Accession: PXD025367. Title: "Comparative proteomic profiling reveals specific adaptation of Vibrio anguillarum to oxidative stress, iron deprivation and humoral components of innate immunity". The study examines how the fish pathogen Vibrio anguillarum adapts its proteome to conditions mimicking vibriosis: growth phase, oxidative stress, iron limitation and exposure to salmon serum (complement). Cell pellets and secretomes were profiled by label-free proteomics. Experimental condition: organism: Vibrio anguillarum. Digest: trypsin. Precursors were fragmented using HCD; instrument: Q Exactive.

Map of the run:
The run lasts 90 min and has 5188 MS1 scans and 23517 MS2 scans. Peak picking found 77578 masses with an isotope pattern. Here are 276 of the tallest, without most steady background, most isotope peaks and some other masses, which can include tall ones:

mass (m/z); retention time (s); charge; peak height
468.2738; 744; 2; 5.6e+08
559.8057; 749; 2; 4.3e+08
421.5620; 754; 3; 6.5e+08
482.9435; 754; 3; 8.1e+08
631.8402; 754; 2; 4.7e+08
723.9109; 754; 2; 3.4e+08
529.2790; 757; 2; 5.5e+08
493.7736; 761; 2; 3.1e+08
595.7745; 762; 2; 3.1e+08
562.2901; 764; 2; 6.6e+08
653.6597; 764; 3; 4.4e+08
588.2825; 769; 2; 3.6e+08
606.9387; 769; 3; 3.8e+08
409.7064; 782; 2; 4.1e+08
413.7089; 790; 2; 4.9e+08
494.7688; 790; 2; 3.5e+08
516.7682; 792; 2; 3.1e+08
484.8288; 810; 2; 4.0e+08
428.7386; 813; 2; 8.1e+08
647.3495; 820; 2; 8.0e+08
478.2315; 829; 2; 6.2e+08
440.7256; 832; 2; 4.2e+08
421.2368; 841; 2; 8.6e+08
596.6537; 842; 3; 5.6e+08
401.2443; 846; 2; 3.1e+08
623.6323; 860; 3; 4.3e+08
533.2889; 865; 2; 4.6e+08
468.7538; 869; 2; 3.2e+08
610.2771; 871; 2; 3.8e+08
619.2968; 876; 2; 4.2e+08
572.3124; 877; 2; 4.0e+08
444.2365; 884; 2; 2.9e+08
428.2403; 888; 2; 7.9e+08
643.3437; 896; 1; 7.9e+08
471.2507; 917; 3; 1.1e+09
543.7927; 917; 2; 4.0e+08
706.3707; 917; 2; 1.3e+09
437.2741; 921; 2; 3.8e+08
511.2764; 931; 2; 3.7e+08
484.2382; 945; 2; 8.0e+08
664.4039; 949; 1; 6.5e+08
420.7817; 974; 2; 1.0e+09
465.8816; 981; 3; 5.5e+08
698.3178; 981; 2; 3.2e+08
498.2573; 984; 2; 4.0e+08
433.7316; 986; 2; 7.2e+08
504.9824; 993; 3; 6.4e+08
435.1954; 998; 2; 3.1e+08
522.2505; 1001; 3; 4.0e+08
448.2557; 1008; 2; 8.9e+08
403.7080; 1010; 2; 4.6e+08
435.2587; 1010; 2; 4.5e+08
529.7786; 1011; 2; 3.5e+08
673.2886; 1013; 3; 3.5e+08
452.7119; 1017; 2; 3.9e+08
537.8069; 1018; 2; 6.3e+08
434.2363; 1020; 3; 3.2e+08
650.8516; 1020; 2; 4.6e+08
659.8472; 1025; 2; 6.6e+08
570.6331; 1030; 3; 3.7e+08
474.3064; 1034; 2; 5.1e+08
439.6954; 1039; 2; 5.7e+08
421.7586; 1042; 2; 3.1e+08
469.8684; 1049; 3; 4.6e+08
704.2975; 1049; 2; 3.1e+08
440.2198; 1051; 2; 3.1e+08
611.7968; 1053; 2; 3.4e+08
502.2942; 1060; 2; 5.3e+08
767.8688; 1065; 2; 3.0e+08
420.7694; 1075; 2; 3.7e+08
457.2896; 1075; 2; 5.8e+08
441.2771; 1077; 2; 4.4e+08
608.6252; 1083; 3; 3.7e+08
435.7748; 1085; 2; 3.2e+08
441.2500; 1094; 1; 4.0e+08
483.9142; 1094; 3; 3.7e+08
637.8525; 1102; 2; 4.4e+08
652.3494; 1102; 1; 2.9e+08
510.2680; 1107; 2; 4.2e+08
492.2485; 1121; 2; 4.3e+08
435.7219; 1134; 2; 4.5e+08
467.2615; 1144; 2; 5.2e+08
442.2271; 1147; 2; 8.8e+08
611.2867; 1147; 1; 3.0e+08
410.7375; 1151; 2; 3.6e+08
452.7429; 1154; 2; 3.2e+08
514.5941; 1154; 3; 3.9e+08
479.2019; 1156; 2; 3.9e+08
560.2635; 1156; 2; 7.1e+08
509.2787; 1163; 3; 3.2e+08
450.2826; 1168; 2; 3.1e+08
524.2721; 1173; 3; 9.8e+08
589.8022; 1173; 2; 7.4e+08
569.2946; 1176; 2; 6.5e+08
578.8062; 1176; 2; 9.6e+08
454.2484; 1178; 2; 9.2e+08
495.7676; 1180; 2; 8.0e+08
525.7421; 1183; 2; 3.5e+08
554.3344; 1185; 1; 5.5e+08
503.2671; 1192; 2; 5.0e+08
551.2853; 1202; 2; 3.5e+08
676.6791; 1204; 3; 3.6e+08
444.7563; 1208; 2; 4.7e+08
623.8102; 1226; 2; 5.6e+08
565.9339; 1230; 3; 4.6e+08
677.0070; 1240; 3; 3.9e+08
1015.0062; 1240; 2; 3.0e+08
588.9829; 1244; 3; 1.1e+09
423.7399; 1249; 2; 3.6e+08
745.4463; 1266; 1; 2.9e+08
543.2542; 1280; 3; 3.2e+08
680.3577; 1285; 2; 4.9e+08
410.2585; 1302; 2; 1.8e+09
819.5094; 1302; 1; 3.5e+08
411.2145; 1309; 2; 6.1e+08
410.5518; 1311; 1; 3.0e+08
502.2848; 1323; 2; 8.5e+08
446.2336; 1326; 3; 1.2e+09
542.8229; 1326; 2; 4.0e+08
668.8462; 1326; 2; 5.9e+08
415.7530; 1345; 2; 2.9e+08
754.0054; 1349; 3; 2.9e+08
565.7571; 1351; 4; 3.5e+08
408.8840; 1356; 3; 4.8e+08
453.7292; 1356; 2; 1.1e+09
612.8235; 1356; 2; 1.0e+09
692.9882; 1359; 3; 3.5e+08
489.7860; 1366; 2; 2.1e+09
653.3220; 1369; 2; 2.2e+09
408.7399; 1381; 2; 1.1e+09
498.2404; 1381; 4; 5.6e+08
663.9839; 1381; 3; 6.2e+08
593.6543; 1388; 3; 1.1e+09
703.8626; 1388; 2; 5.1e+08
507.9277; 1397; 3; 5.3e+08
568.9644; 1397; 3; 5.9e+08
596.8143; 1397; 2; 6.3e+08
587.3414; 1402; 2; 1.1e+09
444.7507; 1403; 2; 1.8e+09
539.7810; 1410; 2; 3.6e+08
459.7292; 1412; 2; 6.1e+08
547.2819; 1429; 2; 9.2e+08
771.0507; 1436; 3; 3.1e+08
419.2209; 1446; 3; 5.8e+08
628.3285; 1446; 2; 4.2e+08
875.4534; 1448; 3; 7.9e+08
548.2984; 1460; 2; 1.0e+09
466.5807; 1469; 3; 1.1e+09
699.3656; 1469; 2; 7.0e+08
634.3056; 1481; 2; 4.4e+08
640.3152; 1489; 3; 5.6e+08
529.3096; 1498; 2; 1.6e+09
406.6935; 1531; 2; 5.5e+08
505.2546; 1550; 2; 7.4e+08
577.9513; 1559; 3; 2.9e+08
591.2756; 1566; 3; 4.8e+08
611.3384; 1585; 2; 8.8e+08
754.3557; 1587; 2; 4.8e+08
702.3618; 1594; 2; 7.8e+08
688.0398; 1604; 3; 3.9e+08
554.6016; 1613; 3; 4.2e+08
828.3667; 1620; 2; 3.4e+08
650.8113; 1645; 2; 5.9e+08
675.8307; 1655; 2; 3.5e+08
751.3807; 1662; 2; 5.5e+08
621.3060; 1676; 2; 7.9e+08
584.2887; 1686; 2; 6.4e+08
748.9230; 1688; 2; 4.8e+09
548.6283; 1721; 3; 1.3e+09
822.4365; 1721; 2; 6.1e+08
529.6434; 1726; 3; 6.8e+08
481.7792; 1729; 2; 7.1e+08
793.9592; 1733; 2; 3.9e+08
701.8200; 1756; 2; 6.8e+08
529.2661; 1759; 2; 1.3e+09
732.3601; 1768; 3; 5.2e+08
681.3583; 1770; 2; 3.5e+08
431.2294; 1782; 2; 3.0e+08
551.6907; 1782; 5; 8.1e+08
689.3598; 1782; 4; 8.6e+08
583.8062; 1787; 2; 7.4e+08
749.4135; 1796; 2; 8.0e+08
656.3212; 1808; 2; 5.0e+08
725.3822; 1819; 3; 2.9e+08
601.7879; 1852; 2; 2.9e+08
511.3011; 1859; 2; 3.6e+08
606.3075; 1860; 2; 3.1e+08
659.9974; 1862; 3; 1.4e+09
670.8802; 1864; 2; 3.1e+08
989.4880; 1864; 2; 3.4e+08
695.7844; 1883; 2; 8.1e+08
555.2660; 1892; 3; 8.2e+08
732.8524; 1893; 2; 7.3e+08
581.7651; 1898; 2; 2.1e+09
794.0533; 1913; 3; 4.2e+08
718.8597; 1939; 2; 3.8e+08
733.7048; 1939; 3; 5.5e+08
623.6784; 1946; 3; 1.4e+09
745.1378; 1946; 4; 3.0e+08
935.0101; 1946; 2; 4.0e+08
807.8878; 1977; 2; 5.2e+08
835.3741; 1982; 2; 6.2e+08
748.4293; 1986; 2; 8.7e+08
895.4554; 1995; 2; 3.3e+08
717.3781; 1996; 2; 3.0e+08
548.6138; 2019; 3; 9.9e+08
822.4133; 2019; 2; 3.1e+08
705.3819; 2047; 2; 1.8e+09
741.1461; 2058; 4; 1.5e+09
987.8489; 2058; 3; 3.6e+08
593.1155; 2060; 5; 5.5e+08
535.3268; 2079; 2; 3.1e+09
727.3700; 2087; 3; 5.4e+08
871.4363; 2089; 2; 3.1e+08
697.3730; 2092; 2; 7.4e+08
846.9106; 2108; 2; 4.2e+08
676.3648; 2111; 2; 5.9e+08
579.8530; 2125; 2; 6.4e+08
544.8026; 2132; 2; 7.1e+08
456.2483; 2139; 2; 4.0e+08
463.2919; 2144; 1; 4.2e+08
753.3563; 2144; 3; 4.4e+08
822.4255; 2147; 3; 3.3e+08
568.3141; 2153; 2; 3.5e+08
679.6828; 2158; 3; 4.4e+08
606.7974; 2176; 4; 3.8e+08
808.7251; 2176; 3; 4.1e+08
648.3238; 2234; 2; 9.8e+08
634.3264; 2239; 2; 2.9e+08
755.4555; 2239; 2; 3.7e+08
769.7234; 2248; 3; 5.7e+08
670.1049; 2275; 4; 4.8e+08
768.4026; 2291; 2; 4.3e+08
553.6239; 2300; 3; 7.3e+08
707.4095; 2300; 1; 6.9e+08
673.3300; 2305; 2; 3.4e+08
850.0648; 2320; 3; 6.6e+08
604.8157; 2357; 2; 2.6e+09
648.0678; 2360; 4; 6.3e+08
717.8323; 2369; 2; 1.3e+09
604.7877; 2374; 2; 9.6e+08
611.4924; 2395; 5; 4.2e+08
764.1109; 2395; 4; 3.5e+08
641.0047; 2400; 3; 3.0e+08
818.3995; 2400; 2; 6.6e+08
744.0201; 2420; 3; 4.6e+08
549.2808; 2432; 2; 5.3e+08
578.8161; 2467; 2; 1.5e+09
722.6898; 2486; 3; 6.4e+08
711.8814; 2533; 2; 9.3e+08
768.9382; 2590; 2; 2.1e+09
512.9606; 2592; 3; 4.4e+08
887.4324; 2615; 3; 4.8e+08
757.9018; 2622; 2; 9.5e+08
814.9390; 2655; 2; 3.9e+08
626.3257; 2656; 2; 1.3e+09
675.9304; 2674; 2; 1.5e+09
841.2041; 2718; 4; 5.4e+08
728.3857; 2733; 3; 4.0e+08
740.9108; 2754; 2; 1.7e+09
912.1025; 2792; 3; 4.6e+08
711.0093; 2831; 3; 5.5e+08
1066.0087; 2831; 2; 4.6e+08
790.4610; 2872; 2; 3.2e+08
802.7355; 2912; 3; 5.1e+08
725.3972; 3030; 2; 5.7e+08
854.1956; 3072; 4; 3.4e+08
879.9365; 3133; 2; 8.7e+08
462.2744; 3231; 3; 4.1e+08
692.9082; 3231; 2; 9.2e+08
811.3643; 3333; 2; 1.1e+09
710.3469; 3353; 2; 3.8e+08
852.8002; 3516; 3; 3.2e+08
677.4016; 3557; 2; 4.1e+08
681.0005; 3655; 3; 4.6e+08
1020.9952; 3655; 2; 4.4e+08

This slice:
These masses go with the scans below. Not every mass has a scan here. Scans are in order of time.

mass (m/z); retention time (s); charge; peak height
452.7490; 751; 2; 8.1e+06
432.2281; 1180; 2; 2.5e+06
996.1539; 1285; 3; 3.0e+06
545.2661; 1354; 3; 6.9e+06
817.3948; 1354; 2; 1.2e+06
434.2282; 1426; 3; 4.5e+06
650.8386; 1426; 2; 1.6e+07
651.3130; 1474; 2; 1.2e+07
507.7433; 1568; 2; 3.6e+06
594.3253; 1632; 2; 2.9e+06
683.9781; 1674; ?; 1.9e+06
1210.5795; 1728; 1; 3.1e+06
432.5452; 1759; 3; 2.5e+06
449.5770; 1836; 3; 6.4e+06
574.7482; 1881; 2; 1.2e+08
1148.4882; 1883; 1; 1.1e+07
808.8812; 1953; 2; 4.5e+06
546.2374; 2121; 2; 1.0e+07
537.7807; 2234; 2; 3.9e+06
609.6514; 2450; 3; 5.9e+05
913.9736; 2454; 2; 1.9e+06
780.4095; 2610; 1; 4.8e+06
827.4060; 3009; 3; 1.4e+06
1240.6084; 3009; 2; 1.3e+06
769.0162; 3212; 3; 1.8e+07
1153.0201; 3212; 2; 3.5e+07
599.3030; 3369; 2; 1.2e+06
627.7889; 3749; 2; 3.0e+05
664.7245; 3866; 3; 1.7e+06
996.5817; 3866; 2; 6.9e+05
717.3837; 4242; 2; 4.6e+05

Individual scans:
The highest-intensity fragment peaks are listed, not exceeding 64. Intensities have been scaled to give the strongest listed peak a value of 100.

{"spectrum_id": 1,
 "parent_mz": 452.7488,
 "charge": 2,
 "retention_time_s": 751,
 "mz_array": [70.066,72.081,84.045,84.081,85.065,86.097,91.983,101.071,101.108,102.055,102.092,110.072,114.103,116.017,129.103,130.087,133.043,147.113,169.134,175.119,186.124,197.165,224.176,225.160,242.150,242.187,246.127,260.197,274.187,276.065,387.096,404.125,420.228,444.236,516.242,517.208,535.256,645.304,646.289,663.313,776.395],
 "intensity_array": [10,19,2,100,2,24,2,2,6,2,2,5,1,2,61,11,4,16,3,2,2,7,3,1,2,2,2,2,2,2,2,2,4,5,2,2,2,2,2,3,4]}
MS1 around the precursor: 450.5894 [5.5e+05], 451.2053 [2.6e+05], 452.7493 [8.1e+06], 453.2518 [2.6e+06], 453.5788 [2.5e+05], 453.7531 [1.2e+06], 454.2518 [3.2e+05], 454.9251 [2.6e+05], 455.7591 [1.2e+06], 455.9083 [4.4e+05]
Annotated peaks:
- imm. K-NH3, 84.08
- y1-H2O, 129.10
- imm. L/I, 86.10
- y1, 147.11
- y1-NH3, 130.09
- a1, 101.11
- p-NH3++, 444.24
- y3, 420.23
- y6, 776.40
- imm. C(cam), 133.04
- y5, 663.31
- b2-H2O, 224.18
- b5, 645.30
- b2, 242.19
- imm. Q-NH3, 84.05
- y2, 260.20
- int QDC[Carbamidomethyl], 404.13
- y4, 535.26
- y5-NH3, 646.29
- int LQDC[Carbamidomethyl], 517.21
- imm. Q, 101.07
- b2-NH3, 225.16
Candidates, best first:
#1 KLQDC[Carbamidomethyl]IK: 0.99

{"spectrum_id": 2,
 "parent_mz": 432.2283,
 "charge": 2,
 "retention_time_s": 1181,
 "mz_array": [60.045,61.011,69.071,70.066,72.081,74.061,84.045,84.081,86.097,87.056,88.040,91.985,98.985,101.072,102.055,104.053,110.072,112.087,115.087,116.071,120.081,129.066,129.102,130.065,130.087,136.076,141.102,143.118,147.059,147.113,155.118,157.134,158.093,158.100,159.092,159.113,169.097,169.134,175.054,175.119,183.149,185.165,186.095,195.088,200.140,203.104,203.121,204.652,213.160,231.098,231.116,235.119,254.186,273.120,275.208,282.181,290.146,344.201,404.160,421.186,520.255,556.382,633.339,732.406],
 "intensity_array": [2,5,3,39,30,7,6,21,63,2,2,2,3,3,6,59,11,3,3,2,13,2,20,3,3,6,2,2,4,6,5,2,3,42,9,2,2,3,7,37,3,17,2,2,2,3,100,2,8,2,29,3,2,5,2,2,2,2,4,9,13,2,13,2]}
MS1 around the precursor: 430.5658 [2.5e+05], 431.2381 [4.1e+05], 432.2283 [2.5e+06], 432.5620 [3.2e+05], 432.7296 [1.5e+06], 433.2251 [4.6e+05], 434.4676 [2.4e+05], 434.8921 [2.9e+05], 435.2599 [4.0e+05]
Annotated peaks:
- a2, 203.12
- imm. L/I, 86.10
- imm. M, 104.05
- y1, 175.12
- imm. V, 72.08
- b2, 231.12
- int VI-CO, 185.17
- y5, 633.34
- y4, 520.26
- y3, 421.19
- int VI, 213.16
- y2-NH3, 273.12
- y3-NH3, 404.16
- imm. R-NH3, 112.09
- y1-NH3, 158.09
- y2, 290.15
- b3, 344.20
- imm. D, 88.04
- y6, 732.41
Candidates, best first:
#1 MVIVMDR: 0.99

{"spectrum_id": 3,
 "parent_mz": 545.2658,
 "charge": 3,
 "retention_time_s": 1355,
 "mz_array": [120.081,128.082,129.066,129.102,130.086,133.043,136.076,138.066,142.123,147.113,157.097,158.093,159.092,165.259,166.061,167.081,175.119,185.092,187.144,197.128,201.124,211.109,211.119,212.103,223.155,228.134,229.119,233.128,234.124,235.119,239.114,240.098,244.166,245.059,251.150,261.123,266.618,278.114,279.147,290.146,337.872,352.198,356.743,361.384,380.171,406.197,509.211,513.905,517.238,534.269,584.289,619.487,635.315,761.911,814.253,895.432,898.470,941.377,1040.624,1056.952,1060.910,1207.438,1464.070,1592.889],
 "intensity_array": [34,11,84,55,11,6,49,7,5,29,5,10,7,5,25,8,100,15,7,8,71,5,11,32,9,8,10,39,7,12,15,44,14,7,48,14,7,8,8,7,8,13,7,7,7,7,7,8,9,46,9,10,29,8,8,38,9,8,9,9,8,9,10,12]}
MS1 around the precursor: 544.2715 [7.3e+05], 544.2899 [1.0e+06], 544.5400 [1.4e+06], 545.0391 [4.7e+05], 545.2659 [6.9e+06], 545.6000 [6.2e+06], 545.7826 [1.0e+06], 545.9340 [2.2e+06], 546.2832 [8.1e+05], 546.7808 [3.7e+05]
Annotated peaks:
- y1, 175.12
- imm. Y, 136.08
- y4, 534.27
- b2-NH3, 240.10
- y7, 895.43
- imm. F, 120.08
- y5, 635.32
- b2-H2O, 239.11
- int TLH, 352.20
- y1-NH3, 158.09
- b5-H2O, 584.29
- y4-NH3, 517.24
- y2, 290.15
Candidates, best first:
#1 QQMTLHPYTPFDR: 0.90

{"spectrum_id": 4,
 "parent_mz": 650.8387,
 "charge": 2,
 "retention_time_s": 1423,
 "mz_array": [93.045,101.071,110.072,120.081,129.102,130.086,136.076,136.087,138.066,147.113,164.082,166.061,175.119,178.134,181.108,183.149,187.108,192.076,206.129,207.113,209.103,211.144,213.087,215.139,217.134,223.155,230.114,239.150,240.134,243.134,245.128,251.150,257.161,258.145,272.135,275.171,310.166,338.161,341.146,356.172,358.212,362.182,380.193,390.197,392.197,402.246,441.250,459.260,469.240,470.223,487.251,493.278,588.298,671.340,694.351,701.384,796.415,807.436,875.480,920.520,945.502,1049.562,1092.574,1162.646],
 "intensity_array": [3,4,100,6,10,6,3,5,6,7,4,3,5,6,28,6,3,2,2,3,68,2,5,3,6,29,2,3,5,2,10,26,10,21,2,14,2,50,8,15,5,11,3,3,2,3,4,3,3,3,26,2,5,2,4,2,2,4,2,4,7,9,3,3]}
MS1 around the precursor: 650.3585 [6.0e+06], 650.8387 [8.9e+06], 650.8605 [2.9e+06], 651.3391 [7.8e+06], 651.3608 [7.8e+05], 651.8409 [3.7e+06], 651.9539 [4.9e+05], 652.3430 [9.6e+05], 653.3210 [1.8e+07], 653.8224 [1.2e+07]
Annotated peaks:
- imm. H, 110.07
- b2, 209.10
- b3-H2O, 338.16
- a2, 181.11
- y4, 487.25
- y2-NH3, 258.15
- b3, 356.17
- y2, 275.17
- int FP, 245.13
- y1-H2O, 129.10
- y2-H2O, 257.16
- int PDQ, 341.15
- y1, 147.11
- y8, 945.50
- imm. F, 120.08
- y1-NH3, 130.09
- int FP-CO, 217.13
- int PD, 213.09
- y5, 588.30
- int PFL, 358.21
- imm. Q, 101.07
- int PFLT, 459.26
- y3, 390.20
- y4-NH3, 470.22
- y9, 1092.57
- y4-H2O, 469.24
- int LT, 215.14
- y6, 701.38
- int PFLTPD, 671.34
- b7-H2O, 796.42
- int FPF, 392.20
Candidates, best first:
#1 HAFPFLTPDQK: 0.99

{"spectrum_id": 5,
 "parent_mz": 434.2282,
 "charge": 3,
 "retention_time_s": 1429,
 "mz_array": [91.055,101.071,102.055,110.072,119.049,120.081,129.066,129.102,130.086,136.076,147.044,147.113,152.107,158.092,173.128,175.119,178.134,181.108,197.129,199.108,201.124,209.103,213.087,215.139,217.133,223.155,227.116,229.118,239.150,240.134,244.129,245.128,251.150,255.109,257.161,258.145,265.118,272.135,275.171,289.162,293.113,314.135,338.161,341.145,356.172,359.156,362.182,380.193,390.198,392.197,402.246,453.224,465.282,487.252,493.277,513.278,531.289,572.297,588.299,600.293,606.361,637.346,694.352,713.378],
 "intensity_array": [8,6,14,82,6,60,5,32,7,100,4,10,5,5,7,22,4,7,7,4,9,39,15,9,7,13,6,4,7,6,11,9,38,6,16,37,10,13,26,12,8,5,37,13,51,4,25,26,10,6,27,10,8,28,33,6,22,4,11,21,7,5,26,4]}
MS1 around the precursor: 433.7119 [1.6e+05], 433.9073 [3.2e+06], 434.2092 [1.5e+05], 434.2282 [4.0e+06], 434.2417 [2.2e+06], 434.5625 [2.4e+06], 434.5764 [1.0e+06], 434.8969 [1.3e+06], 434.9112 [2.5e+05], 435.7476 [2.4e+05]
Same neutral mass as scan 4, in a different charge state and at about the same time. The peaks in common include scan 4's b2, b3, y1, y2, y3, y4 and y5.
Annotated peaks:
- imm. H, 110.07
- imm. F, 120.08
- b3, 356.17
- b2, 209.10
- y2-NH3, 258.15
- b3-H2O, 338.16
- y1-H2O, 129.10
- y4, 487.25
- y2, 275.17
- b5, 600.29
- y2-H2O, 257.16
- int PD, 213.09
- int PDQ, 341.15
- y5, 588.30
- y4++, 244.13
- y1, 147.11
- b4, 453.22
- y3, 390.20
- int LT, 215.14
- int FP, 245.13
- int LT-H2O, 197.13
- int FP-CO, 217.13
- a2, 181.11
- y1-NH3, 130.09
- imm. Q, 101.07
- b4++, 227.12
- int FPF, 392.20
- int TPD, 314.14
- a5, 572.30
- b6, 713.38
- int TP, 199.11
Candidates, best first:
#1 HAFPFLTPDQK: 0.99

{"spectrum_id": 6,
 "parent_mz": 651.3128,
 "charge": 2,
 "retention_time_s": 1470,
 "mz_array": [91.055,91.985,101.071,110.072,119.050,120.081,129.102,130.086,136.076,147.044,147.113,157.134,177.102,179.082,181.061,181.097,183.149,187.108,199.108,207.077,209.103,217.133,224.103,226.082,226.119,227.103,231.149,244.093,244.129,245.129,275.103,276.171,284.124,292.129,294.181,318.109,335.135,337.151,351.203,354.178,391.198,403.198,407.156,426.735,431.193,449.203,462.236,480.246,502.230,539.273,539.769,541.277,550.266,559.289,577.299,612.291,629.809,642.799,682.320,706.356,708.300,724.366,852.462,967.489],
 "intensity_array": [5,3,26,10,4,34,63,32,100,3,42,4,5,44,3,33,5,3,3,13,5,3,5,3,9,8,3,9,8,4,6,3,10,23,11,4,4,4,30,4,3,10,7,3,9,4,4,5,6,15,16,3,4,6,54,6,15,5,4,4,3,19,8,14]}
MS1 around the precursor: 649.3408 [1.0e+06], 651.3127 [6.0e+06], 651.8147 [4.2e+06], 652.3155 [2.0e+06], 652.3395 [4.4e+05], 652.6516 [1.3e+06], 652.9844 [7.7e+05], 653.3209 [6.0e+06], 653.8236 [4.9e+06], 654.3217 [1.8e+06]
Annotated peaks:
- imm. Y, 136.08
- y1-H2O, 129.10
- y5, 577.30
- a1, 179.08
- y1, 147.11
- imm. F, 120.08
- y1-NH3, 130.09
- y3, 351.20
- imm. Q, 101.07
- y6, 724.37
- y9-NH3++, 539.77
- y9-H2O++, 539.27
- y8, 967.49
- b1, 207.08
- y2, 294.18
- int PEG, 284.12
- int QD, 244.09
- int FPEG, 431.19
- int DK, 244.13
- y7, 852.46
- int PE, 227.10
- y5-H2O, 559.29
- y4, 480.25
- p-NH3++, 642.80
- b2-NH3, 318.11
- y6-H2O, 706.36
- y6-NH3++, 354.18
- int FP, 245.13
- b2, 335.14
- y4-H2O, 462.24
- int FP-CO, 217.13
- y2-H2O, 276.17
- int PE-CO, 199.11
- b5-NH3, 708.30
- int DKF, 391.20
- y7++, 426.74
Candidates, best first:
#1 [Carbamyl]-YQDKFPEGFK: 0.90

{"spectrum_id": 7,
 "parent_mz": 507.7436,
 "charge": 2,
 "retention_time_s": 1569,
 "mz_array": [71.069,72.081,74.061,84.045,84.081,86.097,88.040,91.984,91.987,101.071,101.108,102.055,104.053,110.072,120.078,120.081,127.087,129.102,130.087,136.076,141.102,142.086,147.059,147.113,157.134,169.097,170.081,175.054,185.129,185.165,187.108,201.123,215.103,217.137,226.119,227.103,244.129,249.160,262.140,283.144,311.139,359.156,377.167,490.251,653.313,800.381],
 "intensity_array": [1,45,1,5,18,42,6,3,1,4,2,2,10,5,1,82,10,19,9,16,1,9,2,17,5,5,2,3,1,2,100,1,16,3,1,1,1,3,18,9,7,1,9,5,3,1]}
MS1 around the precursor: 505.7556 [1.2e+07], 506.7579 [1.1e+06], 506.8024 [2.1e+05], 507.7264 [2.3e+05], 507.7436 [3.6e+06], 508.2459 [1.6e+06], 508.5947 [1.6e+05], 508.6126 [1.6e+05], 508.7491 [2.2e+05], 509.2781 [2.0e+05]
Annotated peaks:
- a2, 187.11
- imm. F, 120.08
- imm. V, 72.08
- imm. L/I, 86.10
- y1-H2O, 129.10
- imm. K-NH3, 84.08
- y2, 262.14
- y1, 147.11
- b2, 215.10
- imm. Y, 136.08
- int FY-CO, 283.14
- y3, 377.17
- y1-NH3, 130.09
- int FY, 311.14
- a1, 88.04
- y4, 490.25
- y5, 653.31
- imm. K, 101.11
- y6, 800.38
- y2-H2O, 244.13
- y3-H2O, 359.16
Candidates, best first:
#1 DVFYIDDK: 0.99

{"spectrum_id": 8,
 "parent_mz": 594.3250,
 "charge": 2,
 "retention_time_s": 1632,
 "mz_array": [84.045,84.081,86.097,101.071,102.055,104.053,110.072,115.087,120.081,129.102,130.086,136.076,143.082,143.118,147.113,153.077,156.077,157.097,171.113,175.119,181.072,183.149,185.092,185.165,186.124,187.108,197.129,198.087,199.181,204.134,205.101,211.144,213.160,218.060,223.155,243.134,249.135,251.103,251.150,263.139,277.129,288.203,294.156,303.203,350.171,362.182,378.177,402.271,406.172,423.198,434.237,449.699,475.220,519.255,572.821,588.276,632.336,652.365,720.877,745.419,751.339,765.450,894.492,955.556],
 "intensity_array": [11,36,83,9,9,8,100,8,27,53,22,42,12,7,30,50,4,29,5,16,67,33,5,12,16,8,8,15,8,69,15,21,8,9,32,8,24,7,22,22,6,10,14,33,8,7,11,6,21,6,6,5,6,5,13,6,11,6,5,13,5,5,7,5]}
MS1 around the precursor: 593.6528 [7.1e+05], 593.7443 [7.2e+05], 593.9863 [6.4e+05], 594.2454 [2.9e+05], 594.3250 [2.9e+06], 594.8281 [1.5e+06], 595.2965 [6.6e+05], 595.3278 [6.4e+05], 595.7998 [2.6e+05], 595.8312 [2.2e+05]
Annotated peaks:
- imm. H, 110.07
- imm. L/I, 86.10
- y2, 204.13
- b1, 181.07
- y1-H2O, 129.10
- a1, 153.08
- imm. Y, 136.08
- imm. K-NH3, 84.08
- y3, 303.20
- y1, 147.11
- int VG, 157.10
- int YV, 263.14
- y1-NH3, 130.09
- y2-H2O, 186.12
- b2, 294.16
- imm. E-H2O, 84.05
- imm. E, 102.06
- y2-NH3, 187.11
- int SYV, 350.17
- int IE, 243.13
- int SY, 251.10
- y8, 894.49
- y6, 652.37
- y4, 402.27
- b3, 423.20
- y7, 765.45
Candidates, best first:
#1 [Carbamyl]-HIELSYVVGK: 0.90

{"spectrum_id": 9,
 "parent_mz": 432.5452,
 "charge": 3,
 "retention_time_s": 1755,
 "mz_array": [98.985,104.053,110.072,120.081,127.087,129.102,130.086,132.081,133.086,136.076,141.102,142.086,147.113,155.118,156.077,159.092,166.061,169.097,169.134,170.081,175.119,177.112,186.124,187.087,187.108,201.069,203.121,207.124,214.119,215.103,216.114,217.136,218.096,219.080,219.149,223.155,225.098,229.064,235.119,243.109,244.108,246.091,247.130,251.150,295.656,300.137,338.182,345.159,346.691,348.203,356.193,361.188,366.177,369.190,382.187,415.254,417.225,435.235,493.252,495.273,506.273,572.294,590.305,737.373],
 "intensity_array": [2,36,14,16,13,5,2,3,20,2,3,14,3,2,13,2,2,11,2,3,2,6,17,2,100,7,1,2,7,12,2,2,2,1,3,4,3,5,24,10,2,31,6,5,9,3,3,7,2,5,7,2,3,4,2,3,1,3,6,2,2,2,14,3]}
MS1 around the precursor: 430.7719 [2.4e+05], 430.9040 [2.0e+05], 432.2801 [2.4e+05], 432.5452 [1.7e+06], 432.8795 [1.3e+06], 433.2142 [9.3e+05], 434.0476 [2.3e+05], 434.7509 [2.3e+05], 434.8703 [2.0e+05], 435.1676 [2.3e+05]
Annotated peaks:
- a2, 187.11
- imm. M, 104.05
- int MN, 246.09
- int PH, 235.12
- int NV-CO, 186.12
- imm. F, 120.08
- imm. H, 110.07
- y5, 590.31
- y1, 156.08
- b2, 215.10
- y2, 243.11
- y5++, 295.66
- int VMN, 345.16
- int NV, 214.12
- y3, 356.19
- y4++, 247.13
- y4, 493.25
- int PHI, 348.20
- int HI, 251.15
- int HI-CO, 223.16
- y6++, 369.19
- int PHIS, 435.24
- y2-H2O, 225.10
- y6, 737.37
- y3-H2O, 338.18
- int PH-CO, 207.12
- int MN-CO, 218.10
- int FPH, 382.19
- int NVF, 361.19
- int FPHI, 495.27
- y5-H2O, 572.29
Candidates, best first:
#1 DVMNVFPHISH: 0.99

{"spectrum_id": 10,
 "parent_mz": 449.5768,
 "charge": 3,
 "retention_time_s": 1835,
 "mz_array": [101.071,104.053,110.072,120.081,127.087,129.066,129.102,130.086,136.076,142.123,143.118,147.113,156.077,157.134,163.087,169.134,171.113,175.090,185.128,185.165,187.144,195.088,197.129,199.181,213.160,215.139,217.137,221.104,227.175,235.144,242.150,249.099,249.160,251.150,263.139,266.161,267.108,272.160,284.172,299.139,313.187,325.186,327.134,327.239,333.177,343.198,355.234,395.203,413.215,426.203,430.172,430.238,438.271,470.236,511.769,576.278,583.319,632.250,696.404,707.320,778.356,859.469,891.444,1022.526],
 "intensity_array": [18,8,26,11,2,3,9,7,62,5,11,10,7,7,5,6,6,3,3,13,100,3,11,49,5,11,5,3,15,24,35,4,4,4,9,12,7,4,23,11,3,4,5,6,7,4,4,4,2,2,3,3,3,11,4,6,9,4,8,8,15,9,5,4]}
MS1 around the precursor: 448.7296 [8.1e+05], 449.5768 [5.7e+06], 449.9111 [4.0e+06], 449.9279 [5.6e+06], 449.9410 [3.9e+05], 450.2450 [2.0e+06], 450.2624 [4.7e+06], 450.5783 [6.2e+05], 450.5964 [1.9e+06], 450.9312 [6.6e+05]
Annotated peaks:
- a2, 187.14
- imm. Y, 136.08
- int LI-CO, 199.18
- int LGA, 242.15
- imm. H, 110.07
- y2, 284.17
- int GA-CO, 101.07
- y6, 778.36
- int LI, 227.18
- y2-H2O, 266.16
- b2, 215.14
- b2-H2O, 197.13
- int LG-CO, 143.12
- y1, 147.11
- y1-H2O, 129.10
- y5, 707.32
- imm. M, 104.05
- y1-NH3, 130.09
- int AL-CO, 157.13
- int EH, 267.11
- y4, 576.28
- int LG, 171.11
- y7, 891.44
- int EH-H2O, 249.10
- b4, 343.20
- int LGAL, 355.23
- b4-H2O, 325.19
- b3, 272.16
- y3-H2O, 395.20
- int GA, 129.07
- int AL, 185.13
- b5-H2O, 438.27
- int YEH, 430.17
- y3, 413.22
Candidates, best first:
#1 TLGALIAMYEHK: 0.99

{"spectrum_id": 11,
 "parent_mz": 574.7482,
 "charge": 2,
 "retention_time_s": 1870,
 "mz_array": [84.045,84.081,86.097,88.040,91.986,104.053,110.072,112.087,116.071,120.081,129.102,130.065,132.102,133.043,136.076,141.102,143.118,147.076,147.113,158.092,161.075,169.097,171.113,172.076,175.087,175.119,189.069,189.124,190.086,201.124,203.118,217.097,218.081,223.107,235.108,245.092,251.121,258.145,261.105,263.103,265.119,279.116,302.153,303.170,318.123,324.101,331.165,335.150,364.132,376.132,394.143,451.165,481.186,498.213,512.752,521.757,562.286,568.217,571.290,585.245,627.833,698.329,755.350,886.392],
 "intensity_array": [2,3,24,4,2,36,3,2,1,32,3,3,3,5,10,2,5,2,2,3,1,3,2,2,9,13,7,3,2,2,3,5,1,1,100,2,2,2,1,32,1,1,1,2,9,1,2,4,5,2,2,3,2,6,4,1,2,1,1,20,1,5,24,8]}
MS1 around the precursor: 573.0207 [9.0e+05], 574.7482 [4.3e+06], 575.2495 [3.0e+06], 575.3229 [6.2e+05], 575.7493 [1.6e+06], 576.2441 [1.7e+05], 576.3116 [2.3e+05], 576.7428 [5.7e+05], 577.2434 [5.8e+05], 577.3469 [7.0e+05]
Annotated peaks:
- a2, 235.11
- imm. M, 104.05
- b2, 263.10
- imm. F, 120.08
- y6, 755.35
- imm. L/I, 86.10
- y4, 585.25
- y1, 175.12
- imm. Y, 136.08
- y2-NH3, 318.12
- y7, 886.39
- int MG, 189.07
- y3, 498.21
- y5, 698.33
- imm. C(cam), 133.04
- int GL-CO, 143.12
- a1, 88.04
- y2, 335.15
- y1-NH3, 158.09
- b4, 451.17
- int GLS, 258.15
- int FM-CO, 251.12
- int GL, 171.11
- y3-NH3, 481.19
- b2-H2O, 245.09
- imm. R-NH3, 112.09
- int LS, 201.12
- b3, 394.14
- b3-H2O, 376.13
- int MGL, 302.15
- int MG-CO, 161.08
- int YC[Carbamidomethyl], 324.10
- y4-NH3, 568.22
- int FM, 279.12
Candidates, best first:
#1 DFMGLSYC[Carbamidomethyl]R: 0.99

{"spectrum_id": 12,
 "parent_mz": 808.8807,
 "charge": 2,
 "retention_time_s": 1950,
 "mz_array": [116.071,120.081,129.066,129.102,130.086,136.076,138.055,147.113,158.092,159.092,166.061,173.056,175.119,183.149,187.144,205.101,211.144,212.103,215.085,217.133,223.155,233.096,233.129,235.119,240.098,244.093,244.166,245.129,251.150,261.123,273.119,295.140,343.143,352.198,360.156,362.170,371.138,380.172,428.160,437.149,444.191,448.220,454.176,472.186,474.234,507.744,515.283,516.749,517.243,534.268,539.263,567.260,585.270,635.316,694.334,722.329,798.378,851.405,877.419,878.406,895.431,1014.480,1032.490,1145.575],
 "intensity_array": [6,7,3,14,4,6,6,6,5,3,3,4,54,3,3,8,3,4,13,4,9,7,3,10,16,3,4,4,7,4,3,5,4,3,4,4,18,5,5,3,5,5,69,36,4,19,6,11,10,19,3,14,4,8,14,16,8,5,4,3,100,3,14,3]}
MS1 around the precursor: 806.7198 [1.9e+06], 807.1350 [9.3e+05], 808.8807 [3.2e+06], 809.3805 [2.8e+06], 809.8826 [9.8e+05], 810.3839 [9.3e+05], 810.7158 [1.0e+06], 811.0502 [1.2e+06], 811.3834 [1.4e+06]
Compared with scan 3, the neutral mass is about 17.03 Da lighter. The peaks in common include that scan's y1, y4, y5 and y7.
Annotated peaks:
- y7, 895.43
- b4-H2O, 454.18
- y1, 175.12
- b4, 472.19
- y4, 534.27
- y8-H2O++, 507.74
- b3, 371.14
- b2, 240.10
- b6, 722.33
- y8, 1032.49
- b5-H2O, 567.26
- a6, 694.33
- int MT-H2O, 215.09
- y8++, 516.75
- y4-NH3, 517.24
- int HP, 235.12
- int LH-CO, 223.16
- y5, 635.32
- int MT-CO, 205.10
- y6, 798.38
- imm. F, 120.08
- int MT, 233.10
- int LH, 251.15
- imm. Y, 136.08
- a4, 444.19
- y7++, 448.22
- y1-NH3, 158.09
- int PF-CO, 217.13
- int QMTL, 474.23
- int PFD, 360.16
- b5, 585.27
- int PF, 245.13
- a2, 212.10
- int PY, 261.12
- y7-H2O, 877.42
- a3, 343.14
- int PYT, 362.17
- y7-NH3, 878.41
- y9, 1145.58
- y2-NH3, 273.12
- int TLH, 352.20
- int PY-CO, 233.13
- y8-H2O, 1014.48
Candidates, best first:
#1 [Gln->pyro-Glu]-QQMTLHPYTPFDR: 0.99

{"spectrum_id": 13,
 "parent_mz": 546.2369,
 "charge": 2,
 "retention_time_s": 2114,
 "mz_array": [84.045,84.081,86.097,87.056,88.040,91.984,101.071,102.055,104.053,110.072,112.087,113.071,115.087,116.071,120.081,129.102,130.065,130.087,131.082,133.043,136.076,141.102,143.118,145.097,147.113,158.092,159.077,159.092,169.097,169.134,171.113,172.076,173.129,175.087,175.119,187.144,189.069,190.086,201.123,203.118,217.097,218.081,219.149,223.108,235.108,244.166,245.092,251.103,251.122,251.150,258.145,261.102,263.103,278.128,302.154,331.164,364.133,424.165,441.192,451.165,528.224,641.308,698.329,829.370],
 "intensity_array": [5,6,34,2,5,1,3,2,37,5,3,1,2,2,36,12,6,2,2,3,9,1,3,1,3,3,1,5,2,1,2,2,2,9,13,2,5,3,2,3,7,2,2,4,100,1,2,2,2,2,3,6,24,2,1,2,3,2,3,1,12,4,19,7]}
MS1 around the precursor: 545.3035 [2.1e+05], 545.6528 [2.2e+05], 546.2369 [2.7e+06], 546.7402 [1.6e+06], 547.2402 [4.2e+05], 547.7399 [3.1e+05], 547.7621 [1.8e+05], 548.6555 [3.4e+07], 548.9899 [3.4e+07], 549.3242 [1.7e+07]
Relative to scan 11, the neutral mass is about 57.02 Da lighter. Recurring here: scan 11's b2, b4 and y1. Moved by the same mass: that scan's y2 to 278.13, y3 to 441.19, y4 to 528.22, y5 to 641.31, y6 to 698.33.
Annotated peaks:
- a2, 235.11
- imm. M, 104.05
- imm. F, 120.08
- imm. L/I, 86.10
- b2, 263.10
- y6, 698.33
- y1, 175.12
- y4, 528.22
- imm. Y, 136.08
- y7, 829.37
- y2-NH3, 261.10
- int MG, 189.07
- a1, 88.04
- y5, 641.31
- int SY-CO, 223.11
- y1-NH3, 158.09
- int GLS, 258.15
- y3, 441.19
- int GL-CO, 143.12
- imm. R-NH3, 112.09
- int GL, 171.11
- y2, 278.13
- int LS, 201.12
- int LS-CO, 173.13
- int SY, 251.10
- y3-NH3, 424.17
- b2-H2O, 245.09
- int MGL, 302.15
- b4, 451.17
Candidates, best first:
#1 DFMGLSYCR: 0.99

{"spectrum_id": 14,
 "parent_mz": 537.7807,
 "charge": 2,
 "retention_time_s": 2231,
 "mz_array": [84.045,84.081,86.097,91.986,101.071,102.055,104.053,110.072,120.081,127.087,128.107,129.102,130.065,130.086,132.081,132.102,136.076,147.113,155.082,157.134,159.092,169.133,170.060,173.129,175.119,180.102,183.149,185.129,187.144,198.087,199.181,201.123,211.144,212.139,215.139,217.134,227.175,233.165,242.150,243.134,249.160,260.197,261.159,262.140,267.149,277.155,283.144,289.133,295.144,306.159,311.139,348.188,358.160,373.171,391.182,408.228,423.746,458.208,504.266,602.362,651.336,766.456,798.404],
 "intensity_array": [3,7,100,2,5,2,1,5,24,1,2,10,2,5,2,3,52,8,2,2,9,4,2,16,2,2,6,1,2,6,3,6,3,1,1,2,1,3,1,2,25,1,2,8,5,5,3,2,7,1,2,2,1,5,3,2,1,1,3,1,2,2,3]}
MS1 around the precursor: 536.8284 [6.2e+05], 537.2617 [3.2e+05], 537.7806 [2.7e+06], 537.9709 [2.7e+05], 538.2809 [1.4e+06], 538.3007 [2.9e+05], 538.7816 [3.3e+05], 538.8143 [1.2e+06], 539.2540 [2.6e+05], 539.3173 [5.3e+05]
Annotated peaks:
- imm. L/I, 86.10
- imm. Y, 136.08
- a2, 249.16
- imm. F, 120.08
- y1-H2O, 129.10
- y2, 262.14
- y1, 147.11
- int FF, 295.14
- imm. K-NH3, 84.08
- int FF-CO, 267.15
- b2, 277.16
- y3-H2O, 373.17
- y1-NH3, 130.09
- imm. E-H2O, 84.05
- y4, 504.27
- y6, 798.40
- y3, 391.18
- int FL-CO, 233.17
- int YF-CO, 283.14
- int FL, 261.16
- int YF, 311.14
- y5, 651.34
- imm. E, 102.06
- int LE, 243.13
- int FFL, 408.23
- int LE-CO, 215.14
- int YFF, 458.21
- int LED, 358.16
Candidates, best first:
#1 IYFFLEDK: 0.90

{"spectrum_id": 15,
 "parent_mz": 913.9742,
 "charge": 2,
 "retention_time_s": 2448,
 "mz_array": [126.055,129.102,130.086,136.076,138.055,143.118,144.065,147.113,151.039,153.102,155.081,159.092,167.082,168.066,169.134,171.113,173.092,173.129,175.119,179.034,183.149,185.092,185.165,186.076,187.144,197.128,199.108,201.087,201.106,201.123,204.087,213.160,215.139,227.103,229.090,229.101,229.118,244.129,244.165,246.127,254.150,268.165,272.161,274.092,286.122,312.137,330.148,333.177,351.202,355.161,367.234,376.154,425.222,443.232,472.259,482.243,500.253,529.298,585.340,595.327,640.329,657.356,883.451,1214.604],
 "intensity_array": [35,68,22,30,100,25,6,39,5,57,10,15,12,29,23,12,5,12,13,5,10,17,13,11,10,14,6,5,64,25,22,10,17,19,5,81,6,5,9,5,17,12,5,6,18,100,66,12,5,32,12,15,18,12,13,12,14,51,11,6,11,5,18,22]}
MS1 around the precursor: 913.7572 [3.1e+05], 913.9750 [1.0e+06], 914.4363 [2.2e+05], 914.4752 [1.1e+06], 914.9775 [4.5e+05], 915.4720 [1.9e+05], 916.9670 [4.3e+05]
Annotated peaks:
- int PMT-H2O, 312.14
- y1-H2O, 129.10
- int PMT, 330.15
- b2-H2O, 153.10
- y5, 529.30
- y1, 147.11
- int PEQ, 355.16
- a2, 143.12
- y1-NH3, 130.09
- y11, 1214.60
- y8, 883.45
- int PVG, 254.15
- b5, 500.25
- a5, 472.26
- y3, 333.18
- b2, 171.11
- b3, 268.17
- b5-H2O, 482.24
- int LPMT, 443.23
- y6-NH3, 640.33
- b6-H2O, 595.33
- y6, 657.36
Candidates, best first:
#1 GLPMTLPSFPEQPVGEK: 0.99

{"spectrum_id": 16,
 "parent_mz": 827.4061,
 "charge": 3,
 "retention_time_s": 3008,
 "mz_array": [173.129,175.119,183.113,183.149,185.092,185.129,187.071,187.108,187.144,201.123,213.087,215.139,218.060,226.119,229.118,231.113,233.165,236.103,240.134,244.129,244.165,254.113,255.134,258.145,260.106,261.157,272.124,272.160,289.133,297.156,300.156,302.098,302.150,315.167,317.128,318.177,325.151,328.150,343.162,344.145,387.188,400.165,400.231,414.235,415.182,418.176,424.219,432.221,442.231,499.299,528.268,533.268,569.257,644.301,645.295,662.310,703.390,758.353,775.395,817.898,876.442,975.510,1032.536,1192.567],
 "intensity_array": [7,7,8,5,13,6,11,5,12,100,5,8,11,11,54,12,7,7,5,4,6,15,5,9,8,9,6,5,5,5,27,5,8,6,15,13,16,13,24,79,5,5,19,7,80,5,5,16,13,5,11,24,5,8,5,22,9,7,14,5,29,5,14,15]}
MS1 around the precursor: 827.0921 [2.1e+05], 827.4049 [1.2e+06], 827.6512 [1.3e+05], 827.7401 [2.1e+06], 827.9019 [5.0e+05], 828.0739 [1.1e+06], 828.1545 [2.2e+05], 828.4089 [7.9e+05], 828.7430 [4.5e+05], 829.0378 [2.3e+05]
Annotated peaks:
- a2, 201.12
- b4, 415.18
- b3, 344.15
- b2, 229.12
- y8, 876.44
- int IDA, 300.16
- y5, 533.27
- int APSS, 343.16
- y6, 662.31
- y4, 432.22
- y11, 1192.57
- int PSS-H2O, 254.11
- int VC[Carbamidomethyl]G, 317.13
- y7, 775.40
- y10, 1032.54
- int PS, 185.09
- y3, 318.18
- int PSSAV, 442.23
- int TL-CO, 187.14
- b5, 528.27
- int C[Carbamidomethyl]G, 218.06
- int DA, 187.07
- y2, 261.16
- int SAV, 258.15
- int TL, 215.14
- y6-H2O, 644.30
- int VC[Carbamidomethyl], 260.11
- int AI, 185.13
- int PSS, 272.12
- y9, 975.51
- a4, 387.19
- int SAV-H2O, 240.13
- int SAVC[Carbamidomethyl], 418.18
- y2-NH3, 244.13
Candidates, best first:
#1 DIDAIFTAPSSAVC[Carbamidomethyl]GVTLETNGNK: 0.99

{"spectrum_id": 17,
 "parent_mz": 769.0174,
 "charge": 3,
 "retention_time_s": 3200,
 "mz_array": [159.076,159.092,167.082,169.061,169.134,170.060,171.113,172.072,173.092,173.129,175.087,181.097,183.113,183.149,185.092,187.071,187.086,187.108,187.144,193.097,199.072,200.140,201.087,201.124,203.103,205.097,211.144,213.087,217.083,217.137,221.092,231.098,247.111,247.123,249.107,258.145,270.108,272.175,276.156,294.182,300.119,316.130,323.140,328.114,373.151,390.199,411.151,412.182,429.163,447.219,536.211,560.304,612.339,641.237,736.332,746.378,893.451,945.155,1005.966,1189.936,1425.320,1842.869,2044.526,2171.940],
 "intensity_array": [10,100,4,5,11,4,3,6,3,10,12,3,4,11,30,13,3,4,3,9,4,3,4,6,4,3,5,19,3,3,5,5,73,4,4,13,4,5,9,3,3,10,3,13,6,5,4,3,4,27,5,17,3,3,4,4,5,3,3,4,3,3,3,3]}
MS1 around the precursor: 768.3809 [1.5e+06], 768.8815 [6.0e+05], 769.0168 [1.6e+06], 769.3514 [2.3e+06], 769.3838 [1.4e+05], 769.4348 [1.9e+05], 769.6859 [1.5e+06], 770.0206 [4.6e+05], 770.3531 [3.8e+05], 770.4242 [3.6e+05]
Annotated peaks:
- imm. W, 159.09
- int SP, 185.09
- y4, 447.22
- int PD, 213.09
- y5, 560.30
- int PDD, 328.11
- b2, 187.07
- y2-H2O, 258.15
- a2, 159.08
- int LS-CO, 173.13
- b3-H2O, 316.13
- y2, 276.16
- int GY-CO, 193.10
- int GN, 172.07
- b4-H2O, 373.15
- int LS, 201.12
- y7, 893.45
- y3, 390.20
- b2-H2O, 169.06
- int GY, 221.09
- b5-H2O, 536.21
- int TE, 231.10
- y6, 746.38
- int TT, 203.10
- int PDDT, 429.16
- int DT-H2O, 199.07
- int SP-H2O, 167.08
- int LS-H2O, 183.11
- b7-H2O, 736.33
- int GF, 205.10
- int LG, 171.11
- int DT, 217.08
- int SPD, 300.12
Candidates, best first:
#1 EGFGYLSPDDTTEFWLGNEK: 0.90

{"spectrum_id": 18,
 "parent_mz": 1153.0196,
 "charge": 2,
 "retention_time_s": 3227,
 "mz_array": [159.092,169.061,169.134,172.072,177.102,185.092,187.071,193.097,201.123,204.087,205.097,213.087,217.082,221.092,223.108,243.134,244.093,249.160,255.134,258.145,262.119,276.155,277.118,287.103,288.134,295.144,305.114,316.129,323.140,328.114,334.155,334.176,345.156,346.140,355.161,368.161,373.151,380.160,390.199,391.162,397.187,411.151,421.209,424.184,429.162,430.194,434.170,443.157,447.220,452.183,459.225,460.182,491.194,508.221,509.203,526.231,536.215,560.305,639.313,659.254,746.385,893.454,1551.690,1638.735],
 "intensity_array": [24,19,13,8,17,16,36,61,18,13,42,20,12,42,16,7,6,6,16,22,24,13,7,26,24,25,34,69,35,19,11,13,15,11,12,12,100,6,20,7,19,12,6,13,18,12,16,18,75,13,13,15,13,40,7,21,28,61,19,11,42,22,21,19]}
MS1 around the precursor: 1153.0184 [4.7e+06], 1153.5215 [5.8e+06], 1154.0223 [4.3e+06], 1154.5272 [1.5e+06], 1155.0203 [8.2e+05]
The same neutral mass as scan 17, at another charge and at about the same time. Shared peaks include scan 17's b2, y2, y3, y4, y5, y6 and y7.
Annotated peaks:
- b4-H2O, 373.15
- y4, 447.22
- b3-H2O, 316.13
- y5, 560.31
- int GY-CO, 193.10
- int GF, 205.10
- int GY, 221.09
- y6, 746.39
- b2, 187.07
- b5-H2O, 536.22
- imm. W, 159.09
- int GFG, 262.12
- y2-H2O, 258.15
- y7, 893.45
- y13, 1551.69
- int PD, 213.09
- y3, 390.20
- int PDD, 328.11
- b2-H2O, 169.06
- y14, 1638.74
- int LS, 201.12
- int PDDT, 429.16
- int GF-CO, 177.10
- int SP, 185.09
- int GYL, 334.18
- y2, 276.16
- int FGY, 368.16
- y4-NH3, 430.19
- int DT, 217.08
- int PDDTTE, 659.25
- int FW, 334.16
- int GN, 172.07
- b4, 391.16
- int EF, 277.12
- int GYLS, 421.21
- int NE, 244.09
Candidates, best first:
#1 EGFGYLSPDDTTEFWLGNEK: 0.99

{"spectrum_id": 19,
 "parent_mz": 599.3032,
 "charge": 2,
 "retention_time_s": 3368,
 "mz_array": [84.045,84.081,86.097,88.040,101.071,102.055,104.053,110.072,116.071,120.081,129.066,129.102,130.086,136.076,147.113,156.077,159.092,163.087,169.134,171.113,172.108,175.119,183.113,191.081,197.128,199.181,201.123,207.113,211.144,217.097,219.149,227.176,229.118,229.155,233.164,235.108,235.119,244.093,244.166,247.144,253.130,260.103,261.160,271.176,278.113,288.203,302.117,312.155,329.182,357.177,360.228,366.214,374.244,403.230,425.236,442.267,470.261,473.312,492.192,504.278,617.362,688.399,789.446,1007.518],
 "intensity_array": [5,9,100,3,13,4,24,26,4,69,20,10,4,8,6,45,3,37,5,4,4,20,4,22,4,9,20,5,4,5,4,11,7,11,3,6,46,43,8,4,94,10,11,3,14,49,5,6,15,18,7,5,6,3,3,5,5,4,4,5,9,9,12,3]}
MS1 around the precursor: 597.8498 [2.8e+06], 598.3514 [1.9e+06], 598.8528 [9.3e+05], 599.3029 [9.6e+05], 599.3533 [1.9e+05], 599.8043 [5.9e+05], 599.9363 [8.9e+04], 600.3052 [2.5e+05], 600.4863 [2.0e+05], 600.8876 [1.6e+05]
Annotated peaks:
- imm. L/I, 86.10
- imm. F, 120.08
- y2, 288.20
- a1, 163.09
- imm. M, 104.05
- b1, 191.08
- y1, 175.12
- int DL-CO, 201.12
- b2, 278.11
- y7, 789.45
- b2-H2O, 260.10
- y5, 617.36
- y6, 688.40
- int DL, 229.12
- y4, 504.28
- b4-H2O, 492.19
- imm. D, 88.04
- y9, 1007.52
- y2-NH3, 271.18
- y3, 403.23
Candidates, best first:
#1 [Carbamyl]-FSMTALTDLR: 0.90

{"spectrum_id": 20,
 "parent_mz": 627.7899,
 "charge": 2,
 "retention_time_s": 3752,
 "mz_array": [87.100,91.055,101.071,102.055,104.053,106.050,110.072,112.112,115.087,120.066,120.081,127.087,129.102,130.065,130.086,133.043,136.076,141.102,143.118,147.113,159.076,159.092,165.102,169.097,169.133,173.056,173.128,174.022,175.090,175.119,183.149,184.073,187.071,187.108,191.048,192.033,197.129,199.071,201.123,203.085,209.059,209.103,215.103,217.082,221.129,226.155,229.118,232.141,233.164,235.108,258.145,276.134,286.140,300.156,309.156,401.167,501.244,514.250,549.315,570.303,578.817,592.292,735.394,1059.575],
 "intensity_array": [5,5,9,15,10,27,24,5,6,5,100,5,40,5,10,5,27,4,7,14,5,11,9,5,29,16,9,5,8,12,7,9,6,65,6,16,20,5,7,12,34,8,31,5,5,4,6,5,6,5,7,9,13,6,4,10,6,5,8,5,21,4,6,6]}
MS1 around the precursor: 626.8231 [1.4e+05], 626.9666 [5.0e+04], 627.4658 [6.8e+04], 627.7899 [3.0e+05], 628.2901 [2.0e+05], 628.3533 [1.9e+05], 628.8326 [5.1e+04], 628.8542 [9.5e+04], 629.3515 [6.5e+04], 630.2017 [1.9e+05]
Annotated peaks: no assignments
Candidates, best first: unknown

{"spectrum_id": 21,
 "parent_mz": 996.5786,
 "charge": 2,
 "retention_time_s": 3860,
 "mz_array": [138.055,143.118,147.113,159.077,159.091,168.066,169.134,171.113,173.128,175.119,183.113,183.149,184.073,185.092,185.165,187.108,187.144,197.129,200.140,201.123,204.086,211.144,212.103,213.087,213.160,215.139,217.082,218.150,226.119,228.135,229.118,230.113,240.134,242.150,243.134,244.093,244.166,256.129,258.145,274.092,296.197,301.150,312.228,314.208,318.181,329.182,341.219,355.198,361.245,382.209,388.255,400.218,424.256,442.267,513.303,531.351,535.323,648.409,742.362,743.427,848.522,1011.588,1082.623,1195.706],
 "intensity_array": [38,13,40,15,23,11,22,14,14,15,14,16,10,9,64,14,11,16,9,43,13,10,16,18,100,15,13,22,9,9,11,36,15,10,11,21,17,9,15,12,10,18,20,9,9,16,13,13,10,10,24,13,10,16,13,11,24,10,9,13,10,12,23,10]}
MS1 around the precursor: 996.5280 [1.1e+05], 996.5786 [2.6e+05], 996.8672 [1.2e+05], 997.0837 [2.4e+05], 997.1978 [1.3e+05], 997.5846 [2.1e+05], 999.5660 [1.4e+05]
Annotated peaks:
- b2, 213.16
- a2, 185.17
- y2-NH3, 201.12
- y1, 147.11
- int TGA, 230.11
- y4, 388.26
- y5, 535.32
- y10, 1082.62
- y2, 218.15
- b3, 312.23
- int TGAA, 301.15
- int TGA-H2O, 212.10
- int VTGA, 329.18
- int VTG, 258.15
- int VTG-H2O, 240.13
- y9, 1011.59
- y8, 848.52
- y6, 648.41
- int GIA, 242.15
- y11, 1195.71
- y3-NH3, 314.21
- int LFG, 318.18
- y2-H2O, 200.14
Candidates, best first:
#1 VLVTGAAGQIAYSLLFGIAK: 0.99

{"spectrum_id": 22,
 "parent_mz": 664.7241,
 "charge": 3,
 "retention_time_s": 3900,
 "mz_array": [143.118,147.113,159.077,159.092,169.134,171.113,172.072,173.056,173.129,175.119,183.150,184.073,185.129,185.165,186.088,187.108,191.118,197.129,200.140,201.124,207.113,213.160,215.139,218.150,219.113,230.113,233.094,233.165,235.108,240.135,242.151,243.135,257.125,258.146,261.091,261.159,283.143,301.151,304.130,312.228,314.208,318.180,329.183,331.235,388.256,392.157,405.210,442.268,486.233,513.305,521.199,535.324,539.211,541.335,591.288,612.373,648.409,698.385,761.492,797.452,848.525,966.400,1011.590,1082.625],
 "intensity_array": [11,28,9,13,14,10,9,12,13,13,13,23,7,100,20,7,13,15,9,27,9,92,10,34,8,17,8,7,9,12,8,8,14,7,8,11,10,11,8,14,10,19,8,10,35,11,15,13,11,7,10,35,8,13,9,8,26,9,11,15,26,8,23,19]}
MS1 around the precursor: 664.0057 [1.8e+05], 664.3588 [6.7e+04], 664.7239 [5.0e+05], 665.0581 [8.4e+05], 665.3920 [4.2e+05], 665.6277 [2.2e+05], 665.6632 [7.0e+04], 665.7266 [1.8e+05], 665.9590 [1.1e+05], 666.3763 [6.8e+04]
Same neutral mass as scan 21, at another charge. Recurring here: that scan's y1, y2, y4, y5, y6, y8, y9 and y10.
Annotated peaks:
- a2, 185.17
- b2, 213.16
- y5, 535.32
- y4, 388.26
- y2, 218.15
- y1, 147.11
- y2-NH3, 201.12
- y8, 848.53
- y6, 648.41
- y9, 1011.59
- int GQ, 186.09
- y10, 1082.63
- int LFG, 318.18
- int TGA, 230.11
- b9, 797.45
- int AGQ, 257.13
- b3, 312.23
- b6, 541.34
- int VTG-H2O, 240.14
- int TGAA, 301.15
- y7, 761.49
- int GI-CO, 143.12
- int LF, 261.16
- int GI, 171.11
- y3-NH3, 314.21
- y3, 331.24
- int AY-CO, 207.11
- int TG, 159.08
- y2-H2O, 200.14
- int AY, 235.11
- int VTGA, 329.18
- b7, 612.37
- int QI, 242.15
- int LF-CO, 233.17
- int VTG, 258.15
- int IA, 185.13
Candidates, best first:
#1 VLVTGAAGQIAYSLLFGIAK: 0.99

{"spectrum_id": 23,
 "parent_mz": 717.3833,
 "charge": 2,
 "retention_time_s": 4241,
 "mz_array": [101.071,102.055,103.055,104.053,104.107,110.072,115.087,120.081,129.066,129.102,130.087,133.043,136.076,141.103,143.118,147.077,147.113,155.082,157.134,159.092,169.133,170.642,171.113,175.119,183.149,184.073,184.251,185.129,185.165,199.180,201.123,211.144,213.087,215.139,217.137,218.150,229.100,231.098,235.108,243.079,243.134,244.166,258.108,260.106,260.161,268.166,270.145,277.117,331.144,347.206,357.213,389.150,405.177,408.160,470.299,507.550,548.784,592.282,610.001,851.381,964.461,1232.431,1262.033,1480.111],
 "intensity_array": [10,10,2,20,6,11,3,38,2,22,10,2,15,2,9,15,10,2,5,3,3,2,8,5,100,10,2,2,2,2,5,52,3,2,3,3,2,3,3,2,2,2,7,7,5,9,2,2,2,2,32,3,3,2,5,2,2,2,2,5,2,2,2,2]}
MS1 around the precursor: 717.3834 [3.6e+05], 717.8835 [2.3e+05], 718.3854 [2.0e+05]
Annotated peaks:
- imm. F, 120.08
- y4, 357.21
- imm. M, 104.05
- y2, 147.08
- imm. Q, 101.07
- imm. E, 102.06
- int PIG, 268.17
- y5, 470.30
- b7, 851.38
- y3, 260.16
- a2, 157.13
- int QEF, 405.18
- int MQE, 389.15
- y2-H2O, 129.07
- b8, 964.46
- b2, 185.13
- int AMQ, 331.14
- int EFM, 408.16
Candidates, best first:
#1 LAMQEFMILPIGA: 0.99

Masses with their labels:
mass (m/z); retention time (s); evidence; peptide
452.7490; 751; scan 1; KLQDC[Carbamidomethyl]IK
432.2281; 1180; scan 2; MVIVMDR
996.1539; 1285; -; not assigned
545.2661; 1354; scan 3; QQMTLHPYTPFDR
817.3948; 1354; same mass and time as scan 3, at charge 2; QQMTLHPYTPFDR
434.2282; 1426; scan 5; HAFPFLTPDQK
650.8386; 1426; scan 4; HAFPFLTPDQK
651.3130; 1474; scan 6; [Carbamyl]-YQDKFPEGFK
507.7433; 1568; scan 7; DVFYIDDK
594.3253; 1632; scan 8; [Carbamyl]-HIELSYVVGK
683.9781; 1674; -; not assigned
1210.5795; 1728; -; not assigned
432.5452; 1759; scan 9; DVMNVFPHISH
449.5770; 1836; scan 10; TLGALIAMYEHK
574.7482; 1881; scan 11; DFMGLSYC[Carbamidomethyl]R
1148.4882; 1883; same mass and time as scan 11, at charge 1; DFMGLSYC[Carbamidomethyl]R
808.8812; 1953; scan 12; [Gln->pyro-Glu]-QQMTLHPYTPFDR
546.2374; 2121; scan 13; DFMGLSYCR
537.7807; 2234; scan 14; IYFFLEDK
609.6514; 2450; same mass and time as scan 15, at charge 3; GLPMTLPSFPEQPVGEK
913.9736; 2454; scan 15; GLPMTLPSFPEQPVGEK
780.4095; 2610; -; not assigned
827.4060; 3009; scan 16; DIDAIFTAPSSAVC[Carbamidomethyl]GVTLETNGNK
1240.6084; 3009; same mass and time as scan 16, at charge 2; DIDAIFTAPSSAVC[Carbamidomethyl]GVTLETNGNK
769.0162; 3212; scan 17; EGFGYLSPDDTTEFWLGNEK
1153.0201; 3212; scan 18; EGFGYLSPDDTTEFWLGNEK
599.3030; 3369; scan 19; [Carbamyl]-FSMTALTDLR
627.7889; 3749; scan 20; not assigned
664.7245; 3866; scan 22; VLVTGAAGQIAYSLLFGIAK
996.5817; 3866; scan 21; VLVTGAAGQIAYSLLFGIAK
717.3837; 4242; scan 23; LAMQEFMILPIGA